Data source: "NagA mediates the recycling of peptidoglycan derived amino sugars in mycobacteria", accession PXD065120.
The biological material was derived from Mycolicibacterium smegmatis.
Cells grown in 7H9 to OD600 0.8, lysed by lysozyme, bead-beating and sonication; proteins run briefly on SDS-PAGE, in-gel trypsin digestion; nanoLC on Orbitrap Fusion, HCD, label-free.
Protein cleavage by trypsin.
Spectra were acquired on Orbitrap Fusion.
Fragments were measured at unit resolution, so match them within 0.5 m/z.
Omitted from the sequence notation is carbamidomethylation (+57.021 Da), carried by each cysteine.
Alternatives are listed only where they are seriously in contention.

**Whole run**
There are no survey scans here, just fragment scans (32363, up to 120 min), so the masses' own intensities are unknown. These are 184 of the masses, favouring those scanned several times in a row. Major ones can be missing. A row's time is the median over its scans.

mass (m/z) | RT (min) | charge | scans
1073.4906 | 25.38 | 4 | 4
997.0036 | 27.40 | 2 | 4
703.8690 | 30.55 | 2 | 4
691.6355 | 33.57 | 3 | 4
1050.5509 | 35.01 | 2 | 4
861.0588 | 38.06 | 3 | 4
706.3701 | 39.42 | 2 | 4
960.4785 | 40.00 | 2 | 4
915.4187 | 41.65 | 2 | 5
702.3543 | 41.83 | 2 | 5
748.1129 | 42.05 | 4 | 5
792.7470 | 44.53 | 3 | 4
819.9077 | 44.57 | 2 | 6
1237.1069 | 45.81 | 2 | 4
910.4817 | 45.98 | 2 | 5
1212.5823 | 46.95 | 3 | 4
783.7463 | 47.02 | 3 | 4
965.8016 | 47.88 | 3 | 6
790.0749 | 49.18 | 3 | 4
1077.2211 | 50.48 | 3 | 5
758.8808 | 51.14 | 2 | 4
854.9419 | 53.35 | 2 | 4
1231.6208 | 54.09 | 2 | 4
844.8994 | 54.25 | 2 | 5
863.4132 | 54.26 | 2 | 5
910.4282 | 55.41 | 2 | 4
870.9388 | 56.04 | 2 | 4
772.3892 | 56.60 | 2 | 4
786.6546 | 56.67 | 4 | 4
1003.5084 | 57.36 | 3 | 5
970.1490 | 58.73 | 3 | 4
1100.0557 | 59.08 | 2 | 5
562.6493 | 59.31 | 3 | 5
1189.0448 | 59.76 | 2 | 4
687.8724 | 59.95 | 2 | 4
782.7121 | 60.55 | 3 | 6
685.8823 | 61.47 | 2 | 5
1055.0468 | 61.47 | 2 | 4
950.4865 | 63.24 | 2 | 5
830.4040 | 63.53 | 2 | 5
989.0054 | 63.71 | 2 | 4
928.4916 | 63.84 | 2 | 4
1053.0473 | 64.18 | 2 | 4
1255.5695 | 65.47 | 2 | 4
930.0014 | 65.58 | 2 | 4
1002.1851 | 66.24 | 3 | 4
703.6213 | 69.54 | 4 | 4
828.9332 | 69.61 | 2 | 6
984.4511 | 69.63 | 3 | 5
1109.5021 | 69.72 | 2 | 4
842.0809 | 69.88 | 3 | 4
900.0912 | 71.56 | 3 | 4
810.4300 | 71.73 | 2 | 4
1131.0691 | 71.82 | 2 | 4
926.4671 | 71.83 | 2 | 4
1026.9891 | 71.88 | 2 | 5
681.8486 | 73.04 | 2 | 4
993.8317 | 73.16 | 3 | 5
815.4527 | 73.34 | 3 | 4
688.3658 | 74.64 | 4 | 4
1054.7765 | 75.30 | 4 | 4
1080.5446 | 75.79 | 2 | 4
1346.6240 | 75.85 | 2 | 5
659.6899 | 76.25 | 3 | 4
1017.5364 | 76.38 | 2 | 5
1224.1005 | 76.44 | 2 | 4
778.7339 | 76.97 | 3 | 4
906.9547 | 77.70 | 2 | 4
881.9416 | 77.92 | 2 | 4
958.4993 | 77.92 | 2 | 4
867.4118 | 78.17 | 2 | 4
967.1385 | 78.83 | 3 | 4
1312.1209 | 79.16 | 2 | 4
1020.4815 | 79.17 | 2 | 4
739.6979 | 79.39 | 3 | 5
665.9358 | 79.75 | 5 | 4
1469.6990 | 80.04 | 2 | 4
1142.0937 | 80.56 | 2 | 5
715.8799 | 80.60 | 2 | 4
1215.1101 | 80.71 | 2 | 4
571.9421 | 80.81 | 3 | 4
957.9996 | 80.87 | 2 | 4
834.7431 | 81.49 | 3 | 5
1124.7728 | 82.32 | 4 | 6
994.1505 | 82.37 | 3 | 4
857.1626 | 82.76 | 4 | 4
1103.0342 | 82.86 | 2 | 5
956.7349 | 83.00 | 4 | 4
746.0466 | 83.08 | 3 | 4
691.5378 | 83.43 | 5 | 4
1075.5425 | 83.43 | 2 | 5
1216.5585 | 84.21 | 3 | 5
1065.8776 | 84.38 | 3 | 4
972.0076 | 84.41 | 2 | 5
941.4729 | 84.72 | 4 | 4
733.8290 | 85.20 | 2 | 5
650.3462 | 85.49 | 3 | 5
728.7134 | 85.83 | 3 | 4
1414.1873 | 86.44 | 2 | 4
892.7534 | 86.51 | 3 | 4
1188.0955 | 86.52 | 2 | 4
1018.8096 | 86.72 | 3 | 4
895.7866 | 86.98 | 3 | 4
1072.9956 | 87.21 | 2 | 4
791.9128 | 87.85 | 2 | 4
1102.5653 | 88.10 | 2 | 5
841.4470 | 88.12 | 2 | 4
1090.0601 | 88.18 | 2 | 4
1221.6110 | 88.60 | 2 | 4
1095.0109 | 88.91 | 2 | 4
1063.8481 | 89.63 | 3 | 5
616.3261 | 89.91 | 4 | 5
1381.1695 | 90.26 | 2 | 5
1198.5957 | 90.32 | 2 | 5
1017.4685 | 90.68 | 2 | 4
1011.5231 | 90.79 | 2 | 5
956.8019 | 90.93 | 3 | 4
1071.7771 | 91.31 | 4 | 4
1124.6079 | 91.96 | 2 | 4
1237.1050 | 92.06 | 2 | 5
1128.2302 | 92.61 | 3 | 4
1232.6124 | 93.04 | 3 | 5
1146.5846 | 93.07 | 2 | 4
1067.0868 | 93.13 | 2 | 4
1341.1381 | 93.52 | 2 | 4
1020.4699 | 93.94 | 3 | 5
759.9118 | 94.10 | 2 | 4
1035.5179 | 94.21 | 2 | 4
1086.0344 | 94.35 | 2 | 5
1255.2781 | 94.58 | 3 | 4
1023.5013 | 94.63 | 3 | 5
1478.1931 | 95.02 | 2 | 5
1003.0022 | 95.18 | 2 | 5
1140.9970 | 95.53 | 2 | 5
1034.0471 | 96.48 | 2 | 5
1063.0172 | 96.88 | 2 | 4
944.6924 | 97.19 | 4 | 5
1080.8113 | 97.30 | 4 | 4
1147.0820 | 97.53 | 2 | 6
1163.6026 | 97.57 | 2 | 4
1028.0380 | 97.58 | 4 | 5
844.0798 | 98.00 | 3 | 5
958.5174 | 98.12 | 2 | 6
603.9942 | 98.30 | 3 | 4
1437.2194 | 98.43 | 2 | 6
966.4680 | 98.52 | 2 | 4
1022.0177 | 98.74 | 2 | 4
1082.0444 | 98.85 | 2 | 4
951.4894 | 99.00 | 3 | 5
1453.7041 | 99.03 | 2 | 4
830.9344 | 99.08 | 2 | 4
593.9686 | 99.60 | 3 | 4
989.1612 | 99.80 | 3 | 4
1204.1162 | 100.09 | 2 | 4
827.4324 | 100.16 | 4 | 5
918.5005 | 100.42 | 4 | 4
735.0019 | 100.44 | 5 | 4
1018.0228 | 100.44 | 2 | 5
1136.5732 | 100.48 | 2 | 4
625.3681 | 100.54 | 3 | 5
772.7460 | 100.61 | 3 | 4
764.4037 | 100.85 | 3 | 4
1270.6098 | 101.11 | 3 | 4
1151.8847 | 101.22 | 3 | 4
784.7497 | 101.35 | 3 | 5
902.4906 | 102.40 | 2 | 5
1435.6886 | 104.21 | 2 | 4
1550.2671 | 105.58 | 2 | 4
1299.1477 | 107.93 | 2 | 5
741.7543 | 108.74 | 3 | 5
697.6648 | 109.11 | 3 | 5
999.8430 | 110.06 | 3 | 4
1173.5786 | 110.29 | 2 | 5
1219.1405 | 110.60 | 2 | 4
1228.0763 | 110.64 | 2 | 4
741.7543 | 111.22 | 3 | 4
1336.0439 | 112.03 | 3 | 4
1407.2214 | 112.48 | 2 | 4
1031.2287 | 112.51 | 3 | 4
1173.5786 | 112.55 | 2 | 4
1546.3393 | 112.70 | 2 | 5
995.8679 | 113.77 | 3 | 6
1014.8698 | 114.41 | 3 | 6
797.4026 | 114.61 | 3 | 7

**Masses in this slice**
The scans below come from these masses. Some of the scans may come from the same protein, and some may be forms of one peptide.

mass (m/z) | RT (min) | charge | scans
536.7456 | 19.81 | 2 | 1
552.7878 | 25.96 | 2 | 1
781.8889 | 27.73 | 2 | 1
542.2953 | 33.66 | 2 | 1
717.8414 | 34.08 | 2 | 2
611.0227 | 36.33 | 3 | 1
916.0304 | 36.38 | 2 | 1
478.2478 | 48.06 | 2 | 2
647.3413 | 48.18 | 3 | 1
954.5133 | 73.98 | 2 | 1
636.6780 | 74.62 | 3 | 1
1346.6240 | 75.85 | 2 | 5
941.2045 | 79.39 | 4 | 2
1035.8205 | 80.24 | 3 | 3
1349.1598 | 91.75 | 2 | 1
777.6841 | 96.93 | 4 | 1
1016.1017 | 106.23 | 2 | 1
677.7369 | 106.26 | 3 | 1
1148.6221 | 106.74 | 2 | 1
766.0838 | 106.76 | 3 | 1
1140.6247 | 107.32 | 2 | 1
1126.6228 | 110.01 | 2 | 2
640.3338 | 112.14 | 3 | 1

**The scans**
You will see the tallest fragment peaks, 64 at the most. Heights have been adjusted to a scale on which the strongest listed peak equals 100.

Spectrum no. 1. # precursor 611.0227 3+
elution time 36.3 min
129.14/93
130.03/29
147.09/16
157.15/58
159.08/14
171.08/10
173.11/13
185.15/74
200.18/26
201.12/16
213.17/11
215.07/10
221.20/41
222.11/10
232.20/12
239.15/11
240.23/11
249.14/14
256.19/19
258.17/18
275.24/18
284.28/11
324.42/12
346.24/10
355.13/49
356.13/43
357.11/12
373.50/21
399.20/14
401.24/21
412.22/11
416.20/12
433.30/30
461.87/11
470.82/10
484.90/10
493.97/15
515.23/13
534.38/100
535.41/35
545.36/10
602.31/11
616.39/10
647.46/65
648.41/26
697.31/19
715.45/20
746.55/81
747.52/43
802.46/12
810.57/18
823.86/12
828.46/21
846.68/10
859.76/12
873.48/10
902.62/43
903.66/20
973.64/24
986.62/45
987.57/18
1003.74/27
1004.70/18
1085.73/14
Peak annotations:
| m/z | ion |
|---|---|
| 147.09 | y1 |
| 275.24 | y2 |
| 346.24 | y3 |
| 433.30 | y4 |
| 534.38 | y5 |
| 647.46 | y6 |
| 324.42 | y6 2+ |
| 746.55 | y7 |
| 902.62 | y9 |
| 1003.74 | y10 |
| 602.31 | y12 2+ |
| 859.76 | y17 2+ |
| 185.15 | b2 |
| 256.19 | b3 |
| 715.45 | b7 |
| 828.46 | b8 |
| 986.62 | b10 |
| 493.97 | b10 2+ |
| 1085.73 | b11 |
| 129.14 | y1-H2O |
| 810.57 | b8-H2O |
| 484.90 | b10-H2O 2+ |
| 157.15 | a2 |
| 535.41 | y5 isotope |
| 648.41 | y6 isotope |
| 747.52 | y7 isotope |
| 903.66 | y9 isotope |
| 987.57 | b10 isotope |
| 1004.70 | y10 isotope |
Ranking:
#1 LAAEKDSITGVVITSAKK (99%)

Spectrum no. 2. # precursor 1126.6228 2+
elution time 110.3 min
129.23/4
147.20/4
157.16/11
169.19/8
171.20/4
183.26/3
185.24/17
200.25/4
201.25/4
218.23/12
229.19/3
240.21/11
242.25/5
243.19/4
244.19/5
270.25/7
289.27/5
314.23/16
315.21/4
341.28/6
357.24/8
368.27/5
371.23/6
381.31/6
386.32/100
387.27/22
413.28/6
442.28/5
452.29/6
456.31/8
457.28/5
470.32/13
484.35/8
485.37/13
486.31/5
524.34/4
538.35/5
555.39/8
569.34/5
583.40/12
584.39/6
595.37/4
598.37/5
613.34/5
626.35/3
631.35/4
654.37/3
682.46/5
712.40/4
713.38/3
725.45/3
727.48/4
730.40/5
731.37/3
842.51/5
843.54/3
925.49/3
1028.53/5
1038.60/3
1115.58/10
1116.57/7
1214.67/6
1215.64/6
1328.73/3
Peak annotations:
| m/z | ion |
|---|---|
| 147.20 | y1 |
| 218.23 | y2 |
| 289.27 | y3 |
| 386.32 | y4 |
| 485.37 | y5 |
| 598.37 | y6 |
| 727.48 | y7 |
| 842.51 | y8 |
| 1028.53 | y10 |
| 1115.58 | y11 |
| 1214.67 | y12 |
| 185.24 | b2 |
| 314.23 | b3 |
| 413.28 | b4 |
| 470.32 | b5 |
| 583.40 | b6 |
| 682.46 | b7 |
| 925.49 | b9 |
| 1038.60 | b10 |
| 129.23 | y1-H2O |
| 200.25 | y2-H2O |
| 201.25 | y2-NH3 |
| 368.27 | y4-H2O |
| 452.29 | b5-H2O |
| 157.16 | a2 |
| 442.28 | a5 |
| 555.39 | a6 |
| 387.27 | y4 isotope |
| 486.31 | y5 isotope |
| 584.39 | b6 isotope |
| 843.54 | y8 isotope |
| 1116.57 | y11 isotope |
| 1215.64 | y12 isotope |
Ranking:
#1 ALEVGLVDQLVSSVDELVPAAK (99%)

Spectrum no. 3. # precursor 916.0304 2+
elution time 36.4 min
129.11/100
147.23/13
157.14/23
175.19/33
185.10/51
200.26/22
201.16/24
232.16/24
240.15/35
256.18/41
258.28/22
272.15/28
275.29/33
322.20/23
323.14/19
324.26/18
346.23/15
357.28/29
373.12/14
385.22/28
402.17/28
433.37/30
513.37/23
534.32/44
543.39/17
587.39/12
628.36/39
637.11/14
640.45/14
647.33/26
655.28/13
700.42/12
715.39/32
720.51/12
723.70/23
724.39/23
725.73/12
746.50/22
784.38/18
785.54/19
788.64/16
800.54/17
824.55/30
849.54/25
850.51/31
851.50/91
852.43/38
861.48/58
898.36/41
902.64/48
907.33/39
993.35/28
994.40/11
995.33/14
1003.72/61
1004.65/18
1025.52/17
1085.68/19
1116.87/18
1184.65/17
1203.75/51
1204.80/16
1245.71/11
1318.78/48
The same neutral mass as scan 1, at another charge and at about the same time. Recurring here: scan 1's y2, y3, y4, y5, y6, y7, y9 and y10.
Peak annotations:
| m/z | ion |
|---|---|
| 147.23 | y1 |
| 275.29 | y2 |
| 346.23 | y3 |
| 433.37 | y4 |
| 534.32 | y5 |
| 647.33 | y6 |
| 746.50 | y7 |
| 902.64 | y9 |
| 1003.72 | y10 |
| 1203.75 | y12 |
| 1318.78 | y13 |
| 788.64 | y15 2+ |
| 185.10 | b2 |
| 256.18 | b3 |
| 385.22 | b4 |
| 513.37 | b5 |
| 628.36 | b6 |
| 715.39 | b7 |
| 1085.68 | b11 |
| 543.39 | b11 2+ |
| 1184.65 | b12 |
| 129.11 | y1-H2O |
| 258.28 | y2-NH3 |
| 157.14 | a2 |
| 357.28 | a4 |
| 800.54 | a8 |
| 907.33 | parent-H2O 2+ |
| 1004.65 | y10 isotope |
| 1204.80 | y12 isotope |
Ranking:
#1 LAAEKDSITGVVITSAKK (99%)

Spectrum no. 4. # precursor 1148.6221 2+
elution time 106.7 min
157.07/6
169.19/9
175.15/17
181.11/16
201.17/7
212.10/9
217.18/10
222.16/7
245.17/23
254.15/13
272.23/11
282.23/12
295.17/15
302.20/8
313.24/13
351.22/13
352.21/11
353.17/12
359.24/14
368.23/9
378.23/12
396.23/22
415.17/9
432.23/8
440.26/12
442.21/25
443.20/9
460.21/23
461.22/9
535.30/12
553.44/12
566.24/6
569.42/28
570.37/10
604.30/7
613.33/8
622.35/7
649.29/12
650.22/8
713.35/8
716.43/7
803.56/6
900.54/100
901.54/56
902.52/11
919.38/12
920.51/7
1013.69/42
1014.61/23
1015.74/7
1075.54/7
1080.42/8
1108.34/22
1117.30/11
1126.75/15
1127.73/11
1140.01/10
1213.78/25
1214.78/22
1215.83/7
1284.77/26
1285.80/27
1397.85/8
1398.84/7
Peak annotations:
| m/z | ion |
|---|---|
| 175.15 | y1 |
| 569.42 | y5 |
| 716.43 | y6 |
| 803.56 | y7 |
| 900.54 | y8 |
| 1013.69 | y9 |
| 1126.75 | y10 |
| 1213.78 | y11 |
| 1284.77 | y12 |
| 1397.85 | y13 |
| 245.17 | b2 |
| 302.20 | b3 |
| 359.24 | b4 |
| 460.21 | b5 |
| 157.07 | y1-H2O |
| 442.21 | b5-H2O |
| 713.35 | b8-H2O |
| 217.18 | a2 |
| 432.23 | a5 |
| 443.20 | b5-H2O isotope |
| 461.22 | b5 isotope |
| 570.37 | y5 isotope |
| 901.54 | y8 isotope |
| 1014.61 | y9 isotope |
| 1127.73 | y10 isotope |
| 1214.78 | y11 isotope |
| 1398.84 | y13 isotope |
Ranking:
#1 M[+15.9949]PGGTPSSPALASILPSFPALLR (99%)

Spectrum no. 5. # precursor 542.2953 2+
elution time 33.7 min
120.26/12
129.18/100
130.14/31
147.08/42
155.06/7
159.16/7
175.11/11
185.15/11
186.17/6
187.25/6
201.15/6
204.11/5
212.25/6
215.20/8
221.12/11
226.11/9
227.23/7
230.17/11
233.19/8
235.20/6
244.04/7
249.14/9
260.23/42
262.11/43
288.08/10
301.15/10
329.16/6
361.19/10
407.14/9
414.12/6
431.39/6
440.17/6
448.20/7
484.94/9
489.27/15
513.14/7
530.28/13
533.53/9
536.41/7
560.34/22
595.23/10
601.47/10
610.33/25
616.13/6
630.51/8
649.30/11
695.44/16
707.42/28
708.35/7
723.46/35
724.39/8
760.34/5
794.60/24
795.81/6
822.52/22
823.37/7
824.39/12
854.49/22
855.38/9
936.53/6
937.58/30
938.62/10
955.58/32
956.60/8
Peak annotations:
| m/z | ion |
|---|---|
| 147.08 | y1 |
| 260.23 | y2 |
| 489.27 | y5 |
| 560.34 | y6 |
| 707.42 | y7 |
| 854.49 | y8 |
| 955.58 | y9 |
| 230.17 | b2 |
| 595.23 | b5 |
| 824.39 | b8 |
| 937.58 | b9 |
| 129.18 | y1-H2O |
| 212.25 | b2-H2O |
| 533.53 | parent-H2O 2+ |
| 708.35 | y7 isotope |
| 855.38 | y8 isotope |
| 938.62 | b9 isotope |
| 956.60 | y9 isotope |
Ranking:
#1 KTFFAGGDLK (99%)

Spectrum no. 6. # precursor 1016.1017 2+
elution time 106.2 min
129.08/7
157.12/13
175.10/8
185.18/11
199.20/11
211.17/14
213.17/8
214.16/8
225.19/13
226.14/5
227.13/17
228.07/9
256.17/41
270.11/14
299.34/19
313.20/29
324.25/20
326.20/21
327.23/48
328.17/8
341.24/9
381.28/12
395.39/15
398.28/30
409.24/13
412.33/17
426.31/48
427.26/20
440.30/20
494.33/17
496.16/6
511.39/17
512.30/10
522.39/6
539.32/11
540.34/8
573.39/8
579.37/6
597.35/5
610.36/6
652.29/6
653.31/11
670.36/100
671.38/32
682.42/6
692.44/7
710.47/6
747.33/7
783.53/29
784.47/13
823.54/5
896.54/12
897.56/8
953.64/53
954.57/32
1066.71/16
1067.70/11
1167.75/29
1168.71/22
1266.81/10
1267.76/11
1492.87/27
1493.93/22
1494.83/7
Peak annotations:
| m/z | ion |
|---|---|
| 175.10 | y1 |
| 573.39 | y7 |
| 670.36 | y8 |
| 783.53 | y9 |
| 896.54 | y10 |
| 953.64 | y11 |
| 1066.71 | y12 |
| 1167.75 | y13 |
| 1266.81 | y14 |
| 1492.87 | y16 |
| 157.12 | b2 |
| 256.17 | b3 |
| 426.31 | b5 |
| 539.32 | b6 |
| 327.23 | y3-H2O |
| 652.29 | y8-H2O |
| 653.31 | y8-NH3 |
| 522.39 | b6-NH3 |
| 129.08 | a2 |
| 341.24 | a4 |
| 398.28 | a5 |
| 511.39 | a6 |
| 671.38 | y8 isotope |
| 784.47 | y9 isotope |
| 897.56 | y10 isotope |
| 954.57 | y11 isotope |
| 1067.70 | y12 isotope |
| 1168.71 | y13 isotope |
| 1493.93 | y16 isotope |
Ranking:
#1 GVVIGLPEVTLGLLPGGGGVAR (99%)

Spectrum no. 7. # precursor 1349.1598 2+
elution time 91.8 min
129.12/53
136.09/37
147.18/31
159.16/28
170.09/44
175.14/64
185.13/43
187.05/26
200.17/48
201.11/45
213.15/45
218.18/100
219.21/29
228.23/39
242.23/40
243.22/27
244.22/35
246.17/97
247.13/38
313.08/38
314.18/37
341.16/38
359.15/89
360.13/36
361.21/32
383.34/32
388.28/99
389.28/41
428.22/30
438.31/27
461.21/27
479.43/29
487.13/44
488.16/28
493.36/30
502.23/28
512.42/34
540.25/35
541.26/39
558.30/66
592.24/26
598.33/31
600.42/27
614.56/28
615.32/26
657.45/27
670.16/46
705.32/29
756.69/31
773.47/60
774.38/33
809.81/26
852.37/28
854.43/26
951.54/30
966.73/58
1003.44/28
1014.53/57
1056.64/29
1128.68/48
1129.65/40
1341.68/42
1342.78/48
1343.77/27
Peak annotations:
| m/z | ion |
|---|---|
| 147.18 | y1 |
| 218.18 | y2 |
| 388.28 | y4 |
| 600.42 | y6 |
| 1014.53 | y11 |
| 1128.68 | y12 |
| 1342.78 | y14 |
| 809.81 | y16 2+ |
| 246.17 | b2 |
| 359.15 | b3 |
| 487.13 | b4 |
| 558.30 | b5 |
| 705.32 | b6 |
| 852.37 | b7 |
| 129.12 | y1-H2O |
| 200.17 | y2-H2O |
| 341.16 | b3-H2O |
| 540.25 | b5-H2O |
| 541.26 | b5-NH3 |
| 1129.65 | y12 isotope |
| 1343.77 | y14 isotope |
Ranking:
#1 NMIQAFFLDM[+15.9949]QTINGGGSRPDGIAK (99%)

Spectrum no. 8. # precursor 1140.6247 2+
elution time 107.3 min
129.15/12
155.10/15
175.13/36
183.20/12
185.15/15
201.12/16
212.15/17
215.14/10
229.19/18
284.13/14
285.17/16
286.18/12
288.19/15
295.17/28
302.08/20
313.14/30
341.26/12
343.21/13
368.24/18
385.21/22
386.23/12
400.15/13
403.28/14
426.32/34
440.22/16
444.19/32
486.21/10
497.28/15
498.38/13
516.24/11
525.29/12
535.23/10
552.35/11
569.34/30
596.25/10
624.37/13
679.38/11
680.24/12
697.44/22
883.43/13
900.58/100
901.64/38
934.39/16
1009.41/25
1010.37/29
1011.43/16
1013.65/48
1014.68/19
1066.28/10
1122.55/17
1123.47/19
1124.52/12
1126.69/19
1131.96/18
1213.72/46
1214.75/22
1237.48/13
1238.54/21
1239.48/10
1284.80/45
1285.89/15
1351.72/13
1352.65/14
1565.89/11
Relative to scan 4, the neutral mass is about 15.99 Da lighter. Recurring here: that scan's y1, y5, y8, y9, y10, y11 and y12. Shifted by that mass: scan 4's b2 to 229.19, b4 to 343.21, b5 to 444.19.
Peak annotations:
| m/z | ion |
|---|---|
| 175.13 | y1 |
| 288.19 | y2 |
| 569.34 | y5 |
| 900.58 | y8 |
| 1013.65 | y9 |
| 1126.69 | y10 |
| 1213.72 | y11 |
| 1284.80 | y12 |
| 1565.89 | y15 |
| 229.19 | b2 |
| 343.21 | b4 |
| 444.19 | b5 |
| 883.43 | b10 |
| 552.35 | y5-NH3 |
| 1066.28 | y22-H2O 2+ |
| 426.32 | b5-H2O |
| 201.12 | a2 |
| 901.64 | y8 isotope |
| 1014.68 | y9 isotope |
| 1214.75 | y11 isotope |
| 1285.89 | y12 isotope |
Ranking:
#1 MPGGTPSSPALASILPSFPALLR (99%)

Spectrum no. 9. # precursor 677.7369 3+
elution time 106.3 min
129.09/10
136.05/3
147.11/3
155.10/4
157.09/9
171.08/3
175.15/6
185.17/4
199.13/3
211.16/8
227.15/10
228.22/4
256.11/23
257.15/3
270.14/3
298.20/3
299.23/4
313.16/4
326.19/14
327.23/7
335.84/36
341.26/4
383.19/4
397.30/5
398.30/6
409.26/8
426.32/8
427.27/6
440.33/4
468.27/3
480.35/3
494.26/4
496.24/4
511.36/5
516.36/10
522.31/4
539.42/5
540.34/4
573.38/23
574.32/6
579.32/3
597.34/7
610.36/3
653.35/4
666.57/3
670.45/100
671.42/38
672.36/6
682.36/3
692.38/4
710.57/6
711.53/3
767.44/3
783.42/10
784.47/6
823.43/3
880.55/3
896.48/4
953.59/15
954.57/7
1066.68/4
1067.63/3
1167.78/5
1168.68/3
Same neutral mass as scan 6, in a different charge state and at about the same time. The peaks in common include that scan's y1, y7, y8, y9, y10, y11, y12 and y13.
Peak annotations:
| m/z | ion |
|---|---|
| 175.15 | y1 |
| 516.36 | y6 |
| 573.38 | y7 |
| 670.45 | y8 |
| 335.84 | y8 2+ |
| 783.42 | y9 |
| 896.48 | y10 |
| 953.59 | y11 |
| 1066.68 | y12 |
| 1167.78 | y13 |
| 157.09 | b2 |
| 256.11 | b3 |
| 426.32 | b5 |
| 539.42 | b6 |
| 653.35 | y8-NH3 |
| 129.09 | a2 |
| 341.26 | a4 |
| 398.30 | a5 |
| 511.36 | a6 |
| 574.32 | y7 isotope |
| 671.42 | y8 isotope |
| 784.47 | y9 isotope |
| 954.57 | y11 isotope |
| 1067.63 | y12 isotope |
| 1168.68 | y13 isotope |
Ranking:
#1 GVVIGLPEVTLGLLPGGGGVAR (99%)

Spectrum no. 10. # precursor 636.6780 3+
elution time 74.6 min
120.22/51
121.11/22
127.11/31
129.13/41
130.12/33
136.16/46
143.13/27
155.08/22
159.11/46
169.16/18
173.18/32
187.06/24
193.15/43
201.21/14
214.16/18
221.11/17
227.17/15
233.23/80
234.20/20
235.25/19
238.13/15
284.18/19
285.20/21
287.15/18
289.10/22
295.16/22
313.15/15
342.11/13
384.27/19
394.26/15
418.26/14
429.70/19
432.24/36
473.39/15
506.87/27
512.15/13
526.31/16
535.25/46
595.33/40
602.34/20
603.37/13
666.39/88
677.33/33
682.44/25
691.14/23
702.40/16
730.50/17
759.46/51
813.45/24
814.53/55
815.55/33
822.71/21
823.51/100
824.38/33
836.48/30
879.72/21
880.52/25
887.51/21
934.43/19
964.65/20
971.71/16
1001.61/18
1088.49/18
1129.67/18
Peak annotations:
| m/z | ion |
|---|---|
| 432.24 | y4 |
| 595.33 | y5 |
| 666.39 | y6 |
| 836.48 | y8 |
| 964.65 | y10 |
| 285.20 | b3 |
| 143.13 | b3 2+ |
| 384.27 | b4 |
| 313.15 | b7 2+ |
| 682.44 | b8 |
| 813.45 | b9 |
| 1001.61 | b11 |
| 1129.67 | b13 |
| 136.16 | imm Y |
Ranking:
#1 KVGVLGAGMMGAGIAYVSAR (99%)

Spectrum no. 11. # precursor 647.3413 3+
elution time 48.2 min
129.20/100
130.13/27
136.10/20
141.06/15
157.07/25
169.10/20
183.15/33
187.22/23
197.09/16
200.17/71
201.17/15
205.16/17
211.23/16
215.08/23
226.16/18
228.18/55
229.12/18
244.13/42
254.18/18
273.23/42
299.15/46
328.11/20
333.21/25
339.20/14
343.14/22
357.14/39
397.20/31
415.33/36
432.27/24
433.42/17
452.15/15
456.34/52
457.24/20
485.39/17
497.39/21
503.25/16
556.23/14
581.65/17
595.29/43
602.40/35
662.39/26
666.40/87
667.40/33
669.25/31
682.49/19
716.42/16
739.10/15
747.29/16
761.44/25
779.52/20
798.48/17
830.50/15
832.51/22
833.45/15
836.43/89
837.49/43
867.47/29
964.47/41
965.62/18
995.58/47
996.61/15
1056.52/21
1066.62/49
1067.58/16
Relative to scan 10, the neutral mass is about 31.99 Da heavier. Recurring here: that scan's b8, y4, y5, y6, y8 and y10.
Peak annotations:
| m/z | ion |
|---|---|
| 333.21 | y3 |
| 432.27 | y4 |
| 595.29 | y5 |
| 666.40 | y6 |
| 836.43 | y8 |
| 964.47 | y10 |
| 556.23 | y11 2+ |
| 228.18 | b2 |
| 497.39 | b5 |
| 682.49 | b8 |
| 415.33 | b9 2+ |
| 157.07 | y1-H2O |
| 761.44 | y7-H2O |
| 200.17 | a2 |
| 136.10 | imm Y |
| 667.40 | y6 isotope |
| 837.49 | y8 isotope |
| 965.62 | y10 isotope |
Ranking:
#1 KVGVLGAGM[+15.9949]M[+15.9949]GAGIAYVSAR (99%)

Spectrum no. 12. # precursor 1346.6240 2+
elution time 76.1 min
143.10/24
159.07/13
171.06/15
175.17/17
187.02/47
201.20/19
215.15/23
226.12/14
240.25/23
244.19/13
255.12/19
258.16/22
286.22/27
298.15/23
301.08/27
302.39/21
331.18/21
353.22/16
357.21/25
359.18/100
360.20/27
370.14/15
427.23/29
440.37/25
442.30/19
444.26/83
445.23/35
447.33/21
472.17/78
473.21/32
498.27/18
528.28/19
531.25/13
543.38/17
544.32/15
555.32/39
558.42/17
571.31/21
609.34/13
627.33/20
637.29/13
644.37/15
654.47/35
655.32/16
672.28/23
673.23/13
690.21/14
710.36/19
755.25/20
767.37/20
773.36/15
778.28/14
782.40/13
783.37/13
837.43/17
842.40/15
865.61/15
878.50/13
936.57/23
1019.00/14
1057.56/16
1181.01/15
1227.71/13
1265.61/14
Peak annotations:
| m/z | ion |
|---|---|
| 447.33 | y3 |
| 690.21 | y5 |
| 837.43 | y6 |
| 936.57 | y7 |
| 1265.61 | y11 |
| 187.02 | b2 |
| 302.39 | b3 |
| 359.18 | b4 |
| 472.17 | b5 |
| 571.31 | b6 |
| 672.28 | b7 |
| 654.47 | b7-H2O |
| 767.37 | b8-H2O |
| 159.07 | a2 |
| 331.18 | a4 |
| 444.26 | a5 |
| 543.38 | a6 |
| 644.37 | a7 |
| 360.20 | b4 isotope |
| 473.21 | b5 isotope |
| 655.32 | b7-H2O isotope |
| 673.23 | b7 isotope |
Ranking:
#1 DADGIVTLTLDDPTGSANVM[+15.9949]NEHYK (90%)

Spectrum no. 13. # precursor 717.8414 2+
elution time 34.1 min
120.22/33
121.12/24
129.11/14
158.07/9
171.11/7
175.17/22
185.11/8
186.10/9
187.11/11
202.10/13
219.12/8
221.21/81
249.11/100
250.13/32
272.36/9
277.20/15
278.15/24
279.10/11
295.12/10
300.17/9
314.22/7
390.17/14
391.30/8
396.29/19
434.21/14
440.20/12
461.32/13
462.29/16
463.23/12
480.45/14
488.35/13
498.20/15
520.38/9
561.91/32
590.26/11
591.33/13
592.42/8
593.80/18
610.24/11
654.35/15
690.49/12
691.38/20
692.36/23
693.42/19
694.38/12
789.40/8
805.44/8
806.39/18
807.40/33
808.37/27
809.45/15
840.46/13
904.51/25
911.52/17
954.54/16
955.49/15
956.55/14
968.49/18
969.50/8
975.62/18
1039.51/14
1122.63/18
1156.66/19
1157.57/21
Peak annotations:
| m/z | ion |
|---|---|
| 498.20 | y4 |
| 911.52 | y8 |
| 968.49 | y9 |
| 1039.51 | y10 |
| 520.38 | y10 2+ |
| 593.80 | y11 2+ |
| 249.11 | b2 |
| 396.29 | b3 |
| 129.11 | y1-H2O |
| 277.20 | y2-NH3 |
| 221.21 | a2 |
| 120.22 | imm F |
| 969.50 | y9 isotope |
Ranking:
#1 TFFAGGDLKGM[+15.9949]M[+15.9949]K (99%)

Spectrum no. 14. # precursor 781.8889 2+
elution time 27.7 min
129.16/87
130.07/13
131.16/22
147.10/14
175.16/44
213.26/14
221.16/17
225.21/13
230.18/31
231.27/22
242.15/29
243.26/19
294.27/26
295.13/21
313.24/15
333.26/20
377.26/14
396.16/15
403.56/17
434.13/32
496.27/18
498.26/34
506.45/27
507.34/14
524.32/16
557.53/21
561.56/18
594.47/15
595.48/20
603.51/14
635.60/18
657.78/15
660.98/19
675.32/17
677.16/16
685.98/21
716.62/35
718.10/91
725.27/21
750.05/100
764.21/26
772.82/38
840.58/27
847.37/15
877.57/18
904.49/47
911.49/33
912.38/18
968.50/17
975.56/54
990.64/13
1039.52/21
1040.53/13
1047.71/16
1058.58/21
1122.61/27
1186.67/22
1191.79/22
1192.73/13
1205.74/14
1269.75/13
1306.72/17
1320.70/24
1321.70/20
Compared with scan 13, the neutral mass is about 128.10 Da heavier. Recurring here: scan 13's y4, y8, y9 and y10. Shifted by that mass: that scan's b2 to 377.26 (b3 here), b3 to 524.32 (b4 here).
Peak annotations:
| m/z | ion |
|---|---|
| 147.10 | y1 |
| 294.27 | y2 |
| 498.26 | y4 |
| 911.49 | y8 |
| 968.50 | y9 |
| 1039.52 | y10 |
| 1186.67 | y11 |
| 718.10 | y13 2+ |
| 230.18 | b2 |
| 377.26 | b3 |
| 524.32 | b4 |
| 595.48 | b5 |
| 1122.61 | b11 |
| 1269.75 | b12 |
| 129.16 | y1-H2O |
| 213.26 | b2-NH3 |
| 1047.71 | b10-H2O |
| 496.27 | a4 |
| 772.82 | parent-H2O 2+ |
| 912.38 | y8 isotope |
| 1040.53 | y10 isotope |
Ranking:
#1 KTFFAGGDLKGM[+15.9949]M[+15.9949]K (99%)

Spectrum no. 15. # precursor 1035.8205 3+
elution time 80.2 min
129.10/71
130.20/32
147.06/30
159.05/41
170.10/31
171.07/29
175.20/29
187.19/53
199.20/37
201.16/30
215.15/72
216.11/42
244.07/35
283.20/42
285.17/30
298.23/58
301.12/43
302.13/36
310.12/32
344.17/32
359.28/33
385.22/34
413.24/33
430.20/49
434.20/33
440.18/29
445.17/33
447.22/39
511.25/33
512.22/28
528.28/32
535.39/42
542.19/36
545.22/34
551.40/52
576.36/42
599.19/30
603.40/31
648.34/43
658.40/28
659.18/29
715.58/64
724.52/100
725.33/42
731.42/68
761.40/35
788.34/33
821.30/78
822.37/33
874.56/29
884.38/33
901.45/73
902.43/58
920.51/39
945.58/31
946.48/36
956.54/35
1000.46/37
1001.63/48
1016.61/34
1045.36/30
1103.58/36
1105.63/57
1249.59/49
Peak annotations:
| m/z | ion |
|---|---|
| 147.06 | y1 |
| 310.12 | y2 |
| 447.22 | y3 |
| 576.36 | y4 |
| 821.30 | y6 |
| 920.51 | y7 |
| 1105.63 | y9 |
| 1249.59 | y11 |
| 946.48 | y17 2+ |
| 430.20 | b3 |
| 545.22 | b4 |
| 731.42 | b6 |
| 788.34 | b7 |
| 901.45 | b8 |
| 1000.46 | b9 |
| 551.40 | b10 2+ |
| 658.40 | b12 2+ |
| 129.10 | y1-H2O |
| 1045.36 | y19-NH3 2+ |
| 159.05 | imm W |
| 822.37 | y6 isotope |
Ranking:
#1 WDKDADGIVTLTLDDPTGSANVMNEHYK (99%)

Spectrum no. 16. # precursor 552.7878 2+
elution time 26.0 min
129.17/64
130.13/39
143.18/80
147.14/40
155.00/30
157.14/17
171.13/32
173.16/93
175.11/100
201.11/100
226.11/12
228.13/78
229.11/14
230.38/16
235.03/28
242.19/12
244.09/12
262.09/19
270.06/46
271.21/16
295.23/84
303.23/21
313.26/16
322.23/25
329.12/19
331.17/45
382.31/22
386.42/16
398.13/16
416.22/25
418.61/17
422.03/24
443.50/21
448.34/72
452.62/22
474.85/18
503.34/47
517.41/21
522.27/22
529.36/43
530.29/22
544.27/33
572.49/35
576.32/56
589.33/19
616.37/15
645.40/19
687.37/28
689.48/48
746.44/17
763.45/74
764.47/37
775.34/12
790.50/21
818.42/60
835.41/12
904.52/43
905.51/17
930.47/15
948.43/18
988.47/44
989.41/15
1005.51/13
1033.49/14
Peak annotations:
| m/z | ion |
|---|---|
| 147.14 | y1 |
| 262.09 | y2 |
| 448.34 | y3 |
| 576.32 | y4 |
| 689.48 | y5 |
| 790.50 | y6 |
| 904.52 | y7 |
| 1033.49 | y8 |
| 517.41 | y8 2+ |
| 201.11 | b2 |
| 416.22 | b4 |
| 529.36 | b5 |
| 129.17 | y1-H2O |
| 398.13 | b4-H2O |
| 173.16 | a2 |
| 930.47 | a8 |
| 905.51 | y7 isotope |
Ranking:
#1 AENTIKWDK (99%)

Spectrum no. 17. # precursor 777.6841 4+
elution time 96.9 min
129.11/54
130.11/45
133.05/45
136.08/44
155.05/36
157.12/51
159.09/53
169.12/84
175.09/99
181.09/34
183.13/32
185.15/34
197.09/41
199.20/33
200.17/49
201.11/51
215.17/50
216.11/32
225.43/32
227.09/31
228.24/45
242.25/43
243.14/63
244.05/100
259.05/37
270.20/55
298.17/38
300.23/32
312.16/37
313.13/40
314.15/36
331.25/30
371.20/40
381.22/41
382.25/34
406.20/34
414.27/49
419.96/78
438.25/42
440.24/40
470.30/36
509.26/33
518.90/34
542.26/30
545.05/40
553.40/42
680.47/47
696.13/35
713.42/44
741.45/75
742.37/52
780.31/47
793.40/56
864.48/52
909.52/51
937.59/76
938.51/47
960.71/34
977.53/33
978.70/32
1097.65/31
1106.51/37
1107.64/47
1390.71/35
Peak annotations:
| m/z | ion |
|---|---|
| 175.09 | y1 |
| 312.16 | y2 |
| 793.40 | y6 |
| 864.48 | y7 |
| 977.53 | y8 |
| 1106.51 | y9 |
| 1390.71 | y13 |
| 242.25 | b2 |
| 371.20 | b3 |
| 741.45 | b7 |
| 419.96 | b8 2+ |
| 937.59 | b9 |
| 518.90 | b10 2+ |
| 1107.64 | b11 |
| 938.51 | b9 isotope |
Ranking:
#1 KLETLGVPVVAAINGAALGGGLEIALACHHR (99%)

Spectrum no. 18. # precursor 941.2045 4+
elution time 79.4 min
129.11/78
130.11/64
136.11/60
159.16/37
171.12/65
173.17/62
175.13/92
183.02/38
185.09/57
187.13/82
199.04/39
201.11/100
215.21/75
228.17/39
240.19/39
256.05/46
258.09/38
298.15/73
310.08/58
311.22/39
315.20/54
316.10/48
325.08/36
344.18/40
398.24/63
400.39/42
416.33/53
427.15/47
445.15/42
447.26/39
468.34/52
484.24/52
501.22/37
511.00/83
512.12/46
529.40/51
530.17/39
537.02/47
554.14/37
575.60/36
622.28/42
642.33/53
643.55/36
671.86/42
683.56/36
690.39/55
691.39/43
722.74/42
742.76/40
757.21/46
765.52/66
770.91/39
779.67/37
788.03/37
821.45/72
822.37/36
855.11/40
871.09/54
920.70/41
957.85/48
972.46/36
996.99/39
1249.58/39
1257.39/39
Against scan 15, this peptide measures about 656.35 Da heavier. Recurring here: that scan's y3, y6 and y11.
Peak annotations:
| m/z | ion |
|---|---|
| 447.26 | y3 |
| 690.39 | y5 |
| 821.45 | y6 |
| 1249.58 | y11 |
| 201.11 | b2 |
| 315.20 | b3 |
| 416.33 | b4 |
| 529.40 | b5 |
| 779.67 | b14 2+ |
| 1257.39 | b23 2+ |
| 173.17 | a2 |
| 136.11 | imm Y |
| 159.16 | imm W |
| 822.37 | y6 isotope |
Ranking:
#1 AENTIKWDKDADGIVTLTLDDPTGSANVMNEHYK (90%)

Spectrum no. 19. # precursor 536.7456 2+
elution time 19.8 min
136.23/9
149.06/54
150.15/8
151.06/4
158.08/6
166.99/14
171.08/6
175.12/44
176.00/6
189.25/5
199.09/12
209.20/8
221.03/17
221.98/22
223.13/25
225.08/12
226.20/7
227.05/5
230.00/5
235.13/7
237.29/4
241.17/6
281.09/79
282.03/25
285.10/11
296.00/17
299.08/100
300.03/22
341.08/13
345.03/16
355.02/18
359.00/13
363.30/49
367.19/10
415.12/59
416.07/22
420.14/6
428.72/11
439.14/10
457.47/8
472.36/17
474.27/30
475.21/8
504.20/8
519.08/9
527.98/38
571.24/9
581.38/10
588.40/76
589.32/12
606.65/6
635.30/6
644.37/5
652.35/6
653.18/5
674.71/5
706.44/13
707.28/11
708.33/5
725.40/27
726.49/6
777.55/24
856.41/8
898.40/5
Peak annotations:
| m/z | ion |
|---|---|
| 175.12 | y1 |
| 474.27 | y4 |
| 588.40 | y5 |
| 725.40 | y6 |
| 363.30 | y6 2+ |
| 856.41 | y7 |
| 428.72 | y7 2+ |
| 472.36 | y8 2+ |
| 898.40 | b8 |
| 158.08 | y1-NH3 |
| 199.09 | b2-H2O |
| 652.35 | b6-H2O |
| 189.25 | a2 |
| 571.24 | y5-NH3 or a5 |
| 527.98 | parent-H2O 2+ |
| 475.21 | y4 isotope |
| 589.32 | y5 isotope |
| 726.49 | y6 isotope |
Ranking:
#1 ESMHNAVER (99%)

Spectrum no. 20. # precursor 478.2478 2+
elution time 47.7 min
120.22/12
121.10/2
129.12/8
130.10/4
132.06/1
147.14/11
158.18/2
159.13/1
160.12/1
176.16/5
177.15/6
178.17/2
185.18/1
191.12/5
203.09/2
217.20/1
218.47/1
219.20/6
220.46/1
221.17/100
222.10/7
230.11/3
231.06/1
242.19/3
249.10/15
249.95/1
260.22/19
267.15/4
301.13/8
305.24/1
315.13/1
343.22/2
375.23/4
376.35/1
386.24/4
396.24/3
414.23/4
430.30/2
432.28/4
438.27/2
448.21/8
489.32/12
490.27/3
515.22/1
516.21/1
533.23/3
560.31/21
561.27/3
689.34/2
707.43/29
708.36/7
Compared with scan 5, the neutral mass is about 128.10 Da lighter. Shared peaks include that scan's y1, y2, y5, y6 and y7.
Peak annotations:
| m/z | ion |
|---|---|
| 147.14 | y1 |
| 260.22 | y2 |
| 375.23 | y3 |
| 432.28 | y4 |
| 489.32 | y5 |
| 560.31 | y6 |
| 707.43 | y7 |
| 249.10 | b2 |
| 396.24 | b3 |
| 129.12 | y1-H2O |
| 242.19 | y2-H2O |
| 414.23 | y4-H2O |
| 221.17 | a2 |
| 120.22 | imm F |
| 376.35 | y3 isotope |
| 490.27 | y5 isotope |
| 561.27 | y6 isotope |
| 708.36 | y7 isotope |
Ranking:
#1 TFFAGGDLK (99%)

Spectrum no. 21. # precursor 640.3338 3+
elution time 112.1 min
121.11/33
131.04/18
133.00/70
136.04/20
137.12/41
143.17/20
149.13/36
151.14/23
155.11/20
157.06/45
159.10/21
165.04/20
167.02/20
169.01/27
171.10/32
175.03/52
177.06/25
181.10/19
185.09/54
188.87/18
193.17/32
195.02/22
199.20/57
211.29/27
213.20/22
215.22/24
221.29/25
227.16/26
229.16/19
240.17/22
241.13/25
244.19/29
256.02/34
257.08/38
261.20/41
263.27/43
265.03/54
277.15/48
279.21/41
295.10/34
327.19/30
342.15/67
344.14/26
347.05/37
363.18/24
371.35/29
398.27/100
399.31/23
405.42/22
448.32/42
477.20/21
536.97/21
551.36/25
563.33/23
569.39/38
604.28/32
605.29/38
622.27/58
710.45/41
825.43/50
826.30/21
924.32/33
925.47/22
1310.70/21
Peak annotations:
| m/z | ion |
|---|---|
| 175.03 | y1 |
| 347.05 | y3 |
| 448.32 | y4 |
| 563.33 | y5 |
| 710.45 | y6 |
| 825.43 | y7 |
| 924.32 | y8 |
| 185.09 | b2 |
| 605.29 | b13 2+ |
| 167.02 | b2-H2O |
| 157.06 | a2 or y1-H2O |
| 826.30 | y7 isotope |
| 925.47 | y8 isotope |
Ranking:
#1 AILAAAVEGAQVDFDTATR (90%)

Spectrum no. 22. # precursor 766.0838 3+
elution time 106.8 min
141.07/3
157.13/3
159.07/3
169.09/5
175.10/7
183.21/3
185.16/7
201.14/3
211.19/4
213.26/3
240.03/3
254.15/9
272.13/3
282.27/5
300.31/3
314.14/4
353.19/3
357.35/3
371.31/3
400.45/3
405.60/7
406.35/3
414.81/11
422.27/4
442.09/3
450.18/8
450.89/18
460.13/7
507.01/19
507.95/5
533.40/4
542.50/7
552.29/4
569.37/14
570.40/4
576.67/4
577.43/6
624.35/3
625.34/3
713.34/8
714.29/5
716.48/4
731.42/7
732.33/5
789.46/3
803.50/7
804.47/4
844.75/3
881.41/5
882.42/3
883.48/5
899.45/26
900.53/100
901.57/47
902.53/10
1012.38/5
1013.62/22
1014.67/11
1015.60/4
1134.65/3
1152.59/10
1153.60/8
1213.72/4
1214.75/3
The same neutral mass as scan 4, at another charge and at about the same time. Recurring here: that scan's b5, y1, y5, y6, y7, y8, y9 and y11.
Peak annotations:
| m/z | ion |
|---|---|
| 175.10 | y1 |
| 201.14 | y3 2+ |
| 569.37 | y5 |
| 716.48 | y6 |
| 803.50 | y7 |
| 900.53 | y8 |
| 450.89 | y8 2+ |
| 1013.62 | y9 |
| 1213.72 | y11 |
| 460.13 | b5 |
| 731.42 | b8 |
| 414.81 | b9 2+ |
| 899.45 | b10 |
| 450.18 | b10 2+ |
| 1012.38 | b11 |
| 507.01 | b11 2+ |
| 157.13 | y1-H2O |
| 883.48 | y8-NH3 |
| 713.34 | b8-H2O |
| 881.41 | b10-H2O |
| 1152.59 | b13-H2O |
| 570.40 | y5 isotope |
| 714.29 | b8-H2O isotope |
| 804.47 | y7 isotope |
| 901.57 | y8 isotope |
| 1014.67 | y9 isotope |
| 1153.60 | b13-H2O isotope |
| 1214.75 | y11 isotope |
Ranking:
#1 M[+15.9949]PGGTPSSPALASILPSFPALLR (99%)

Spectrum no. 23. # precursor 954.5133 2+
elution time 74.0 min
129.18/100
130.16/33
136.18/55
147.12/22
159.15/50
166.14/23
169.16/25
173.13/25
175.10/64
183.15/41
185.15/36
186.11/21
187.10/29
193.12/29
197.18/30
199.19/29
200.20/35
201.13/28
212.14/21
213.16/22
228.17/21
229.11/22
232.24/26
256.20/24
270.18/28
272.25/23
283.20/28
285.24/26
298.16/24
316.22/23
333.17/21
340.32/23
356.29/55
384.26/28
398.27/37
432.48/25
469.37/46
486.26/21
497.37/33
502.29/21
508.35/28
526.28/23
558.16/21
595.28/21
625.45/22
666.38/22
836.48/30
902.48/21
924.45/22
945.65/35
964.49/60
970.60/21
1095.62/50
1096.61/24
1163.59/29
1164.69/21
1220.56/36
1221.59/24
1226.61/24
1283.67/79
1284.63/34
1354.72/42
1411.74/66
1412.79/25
The same neutral mass as scan 10, at another charge. Recurring here: that scan's b3, b4, y5, y6, y8 and y10.
Peak annotations:
| m/z | ion |
|---|---|
| 175.10 | y1 |
| 333.17 | y3 |
| 595.28 | y5 |
| 666.38 | y6 |
| 836.48 | y8 |
| 964.49 | y10 |
| 1095.62 | y11 |
| 1226.61 | y12 |
| 1283.67 | y13 |
| 1354.72 | y14 |
| 1411.74 | y15 |
| 228.17 | b2 |
| 285.24 | b3 |
| 384.26 | b4 |
| 497.37 | b5 |
| 625.45 | b7 |
| 229.11 | y2-NH3 |
| 316.22 | y3-NH3 |
| 200.20 | a2 |
| 356.29 | a4 |
| 469.37 | a5 |
| 945.65 | parent-H2O 2+ |
| 136.18 | imm Y |
| 1096.61 | y11 isotope |
| 1284.63 | y13 isotope |
| 1412.79 | y15 isotope |
Ranking:
#1 KVGVLGAGMMGAGIAYVSAR (99%)

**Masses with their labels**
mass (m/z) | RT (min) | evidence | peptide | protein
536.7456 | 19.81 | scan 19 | ESMHNAVER | 3-hydroxyacyl-CoA dehydrogenase (A0R465)
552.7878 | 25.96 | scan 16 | AENTIKWDK | 3-hydroxyacyl-CoA dehydrogenase (A0R465)
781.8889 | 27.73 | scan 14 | KTFFAGGDLKGM[+15.9949]M[+15.9949]K | 3-hydroxyacyl-CoA dehydrogenase (A0R465)
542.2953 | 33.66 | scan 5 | KTFFAGGDLK | 3-hydroxyacyl-CoA dehydrogenase (A0R465)
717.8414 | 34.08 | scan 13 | TFFAGGDLKGM[+15.9949]M[+15.9949]K | 3-hydroxyacyl-CoA dehydrogenase (A0R465)
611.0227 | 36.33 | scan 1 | LAAEKDSITGVVITSAKK | 3-hydroxyacyl-CoA dehydrogenase (A0R465)
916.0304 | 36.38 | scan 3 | LAAEKDSITGVVITSAKK | 3-hydroxyacyl-CoA dehydrogenase (A0R465)
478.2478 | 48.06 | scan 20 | TFFAGGDLK | 3-hydroxyacyl-CoA dehydrogenase (A0R465)
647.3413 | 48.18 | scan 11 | KVGVLGAGM[+15.9949]M[+15.9949]GAGIAYVSAR | 3-hydroxyacyl-CoA dehydrogenase (A0R465)
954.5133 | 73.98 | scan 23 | KVGVLGAGMMGAGIAYVSAR | 3-hydroxyacyl-CoA dehydrogenase (A0R465)
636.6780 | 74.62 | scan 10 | KVGVLGAGMMGAGIAYVSAR | 3-hydroxyacyl-CoA dehydrogenase (A0R465)
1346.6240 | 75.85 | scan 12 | DADGIVTLTLDDPTGSANVM[+15.9949]NEHYK | 3-hydroxyacyl-CoA dehydrogenase (A0R465)
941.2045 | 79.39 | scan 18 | AENTIKWDKDADGIVTLTLDDPTGSANVMNEHYK | 3-hydroxyacyl-CoA dehydrogenase (A0R465)
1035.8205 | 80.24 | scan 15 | WDKDADGIVTLTLDDPTGSANVMNEHYK | 3-hydroxyacyl-CoA dehydrogenase (A0R465)
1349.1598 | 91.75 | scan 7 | NMIQAFFLDM[+15.9949]QTINGGGSRPDGIAK | 3-hydroxyacyl-CoA dehydrogenase (A0R465)
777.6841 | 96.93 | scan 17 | KLETLGVPVVAAINGAALGGGLEIALACHHR | 3-hydroxyacyl-CoA dehydrogenase (A0R465)
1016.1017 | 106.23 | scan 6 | GVVIGLPEVTLGLLPGGGGVAR | 3-hydroxyacyl-CoA dehydrogenase (A0R465)
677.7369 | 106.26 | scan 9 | GVVIGLPEVTLGLLPGGGGVAR | 3-hydroxyacyl-CoA dehydrogenase (A0R465)
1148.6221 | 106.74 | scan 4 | M[+15.9949]PGGTPSSPALASILPSFPALLR | 3-hydroxyacyl-CoA dehydrogenase (A0R465)
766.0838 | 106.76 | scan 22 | M[+15.9949]PGGTPSSPALASILPSFPALLR | 3-hydroxyacyl-CoA dehydrogenase (A0R465)
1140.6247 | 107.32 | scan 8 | MPGGTPSSPALASILPSFPALLR | 3-hydroxyacyl-CoA dehydrogenase (A0R465)
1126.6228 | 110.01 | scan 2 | ALEVGLVDQLVSSVDELVPAAK | 3-hydroxyacyl-CoA dehydrogenase (A0R465)
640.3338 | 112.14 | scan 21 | AILAAAVEGAQVDFDTATR | 3-hydroxyacyl-CoA dehydrogenase (A0R465)

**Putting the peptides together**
- Scans 1, 2, 3, 4, 5, 6, 7, 8, 9, 10, 11, 12, 13, 14, 15, 16, 17, 18, 19, 20, 21, 22 and 23: 17 peptides of 3-hydroxyacyl-CoA dehydrogenase (MSMEG_5720, A0R465). These scans cover residues 2-75, 97-127, 134-155, 181-202, 228-250, 263-281, 298-322 and 327-346 of its 720 residues.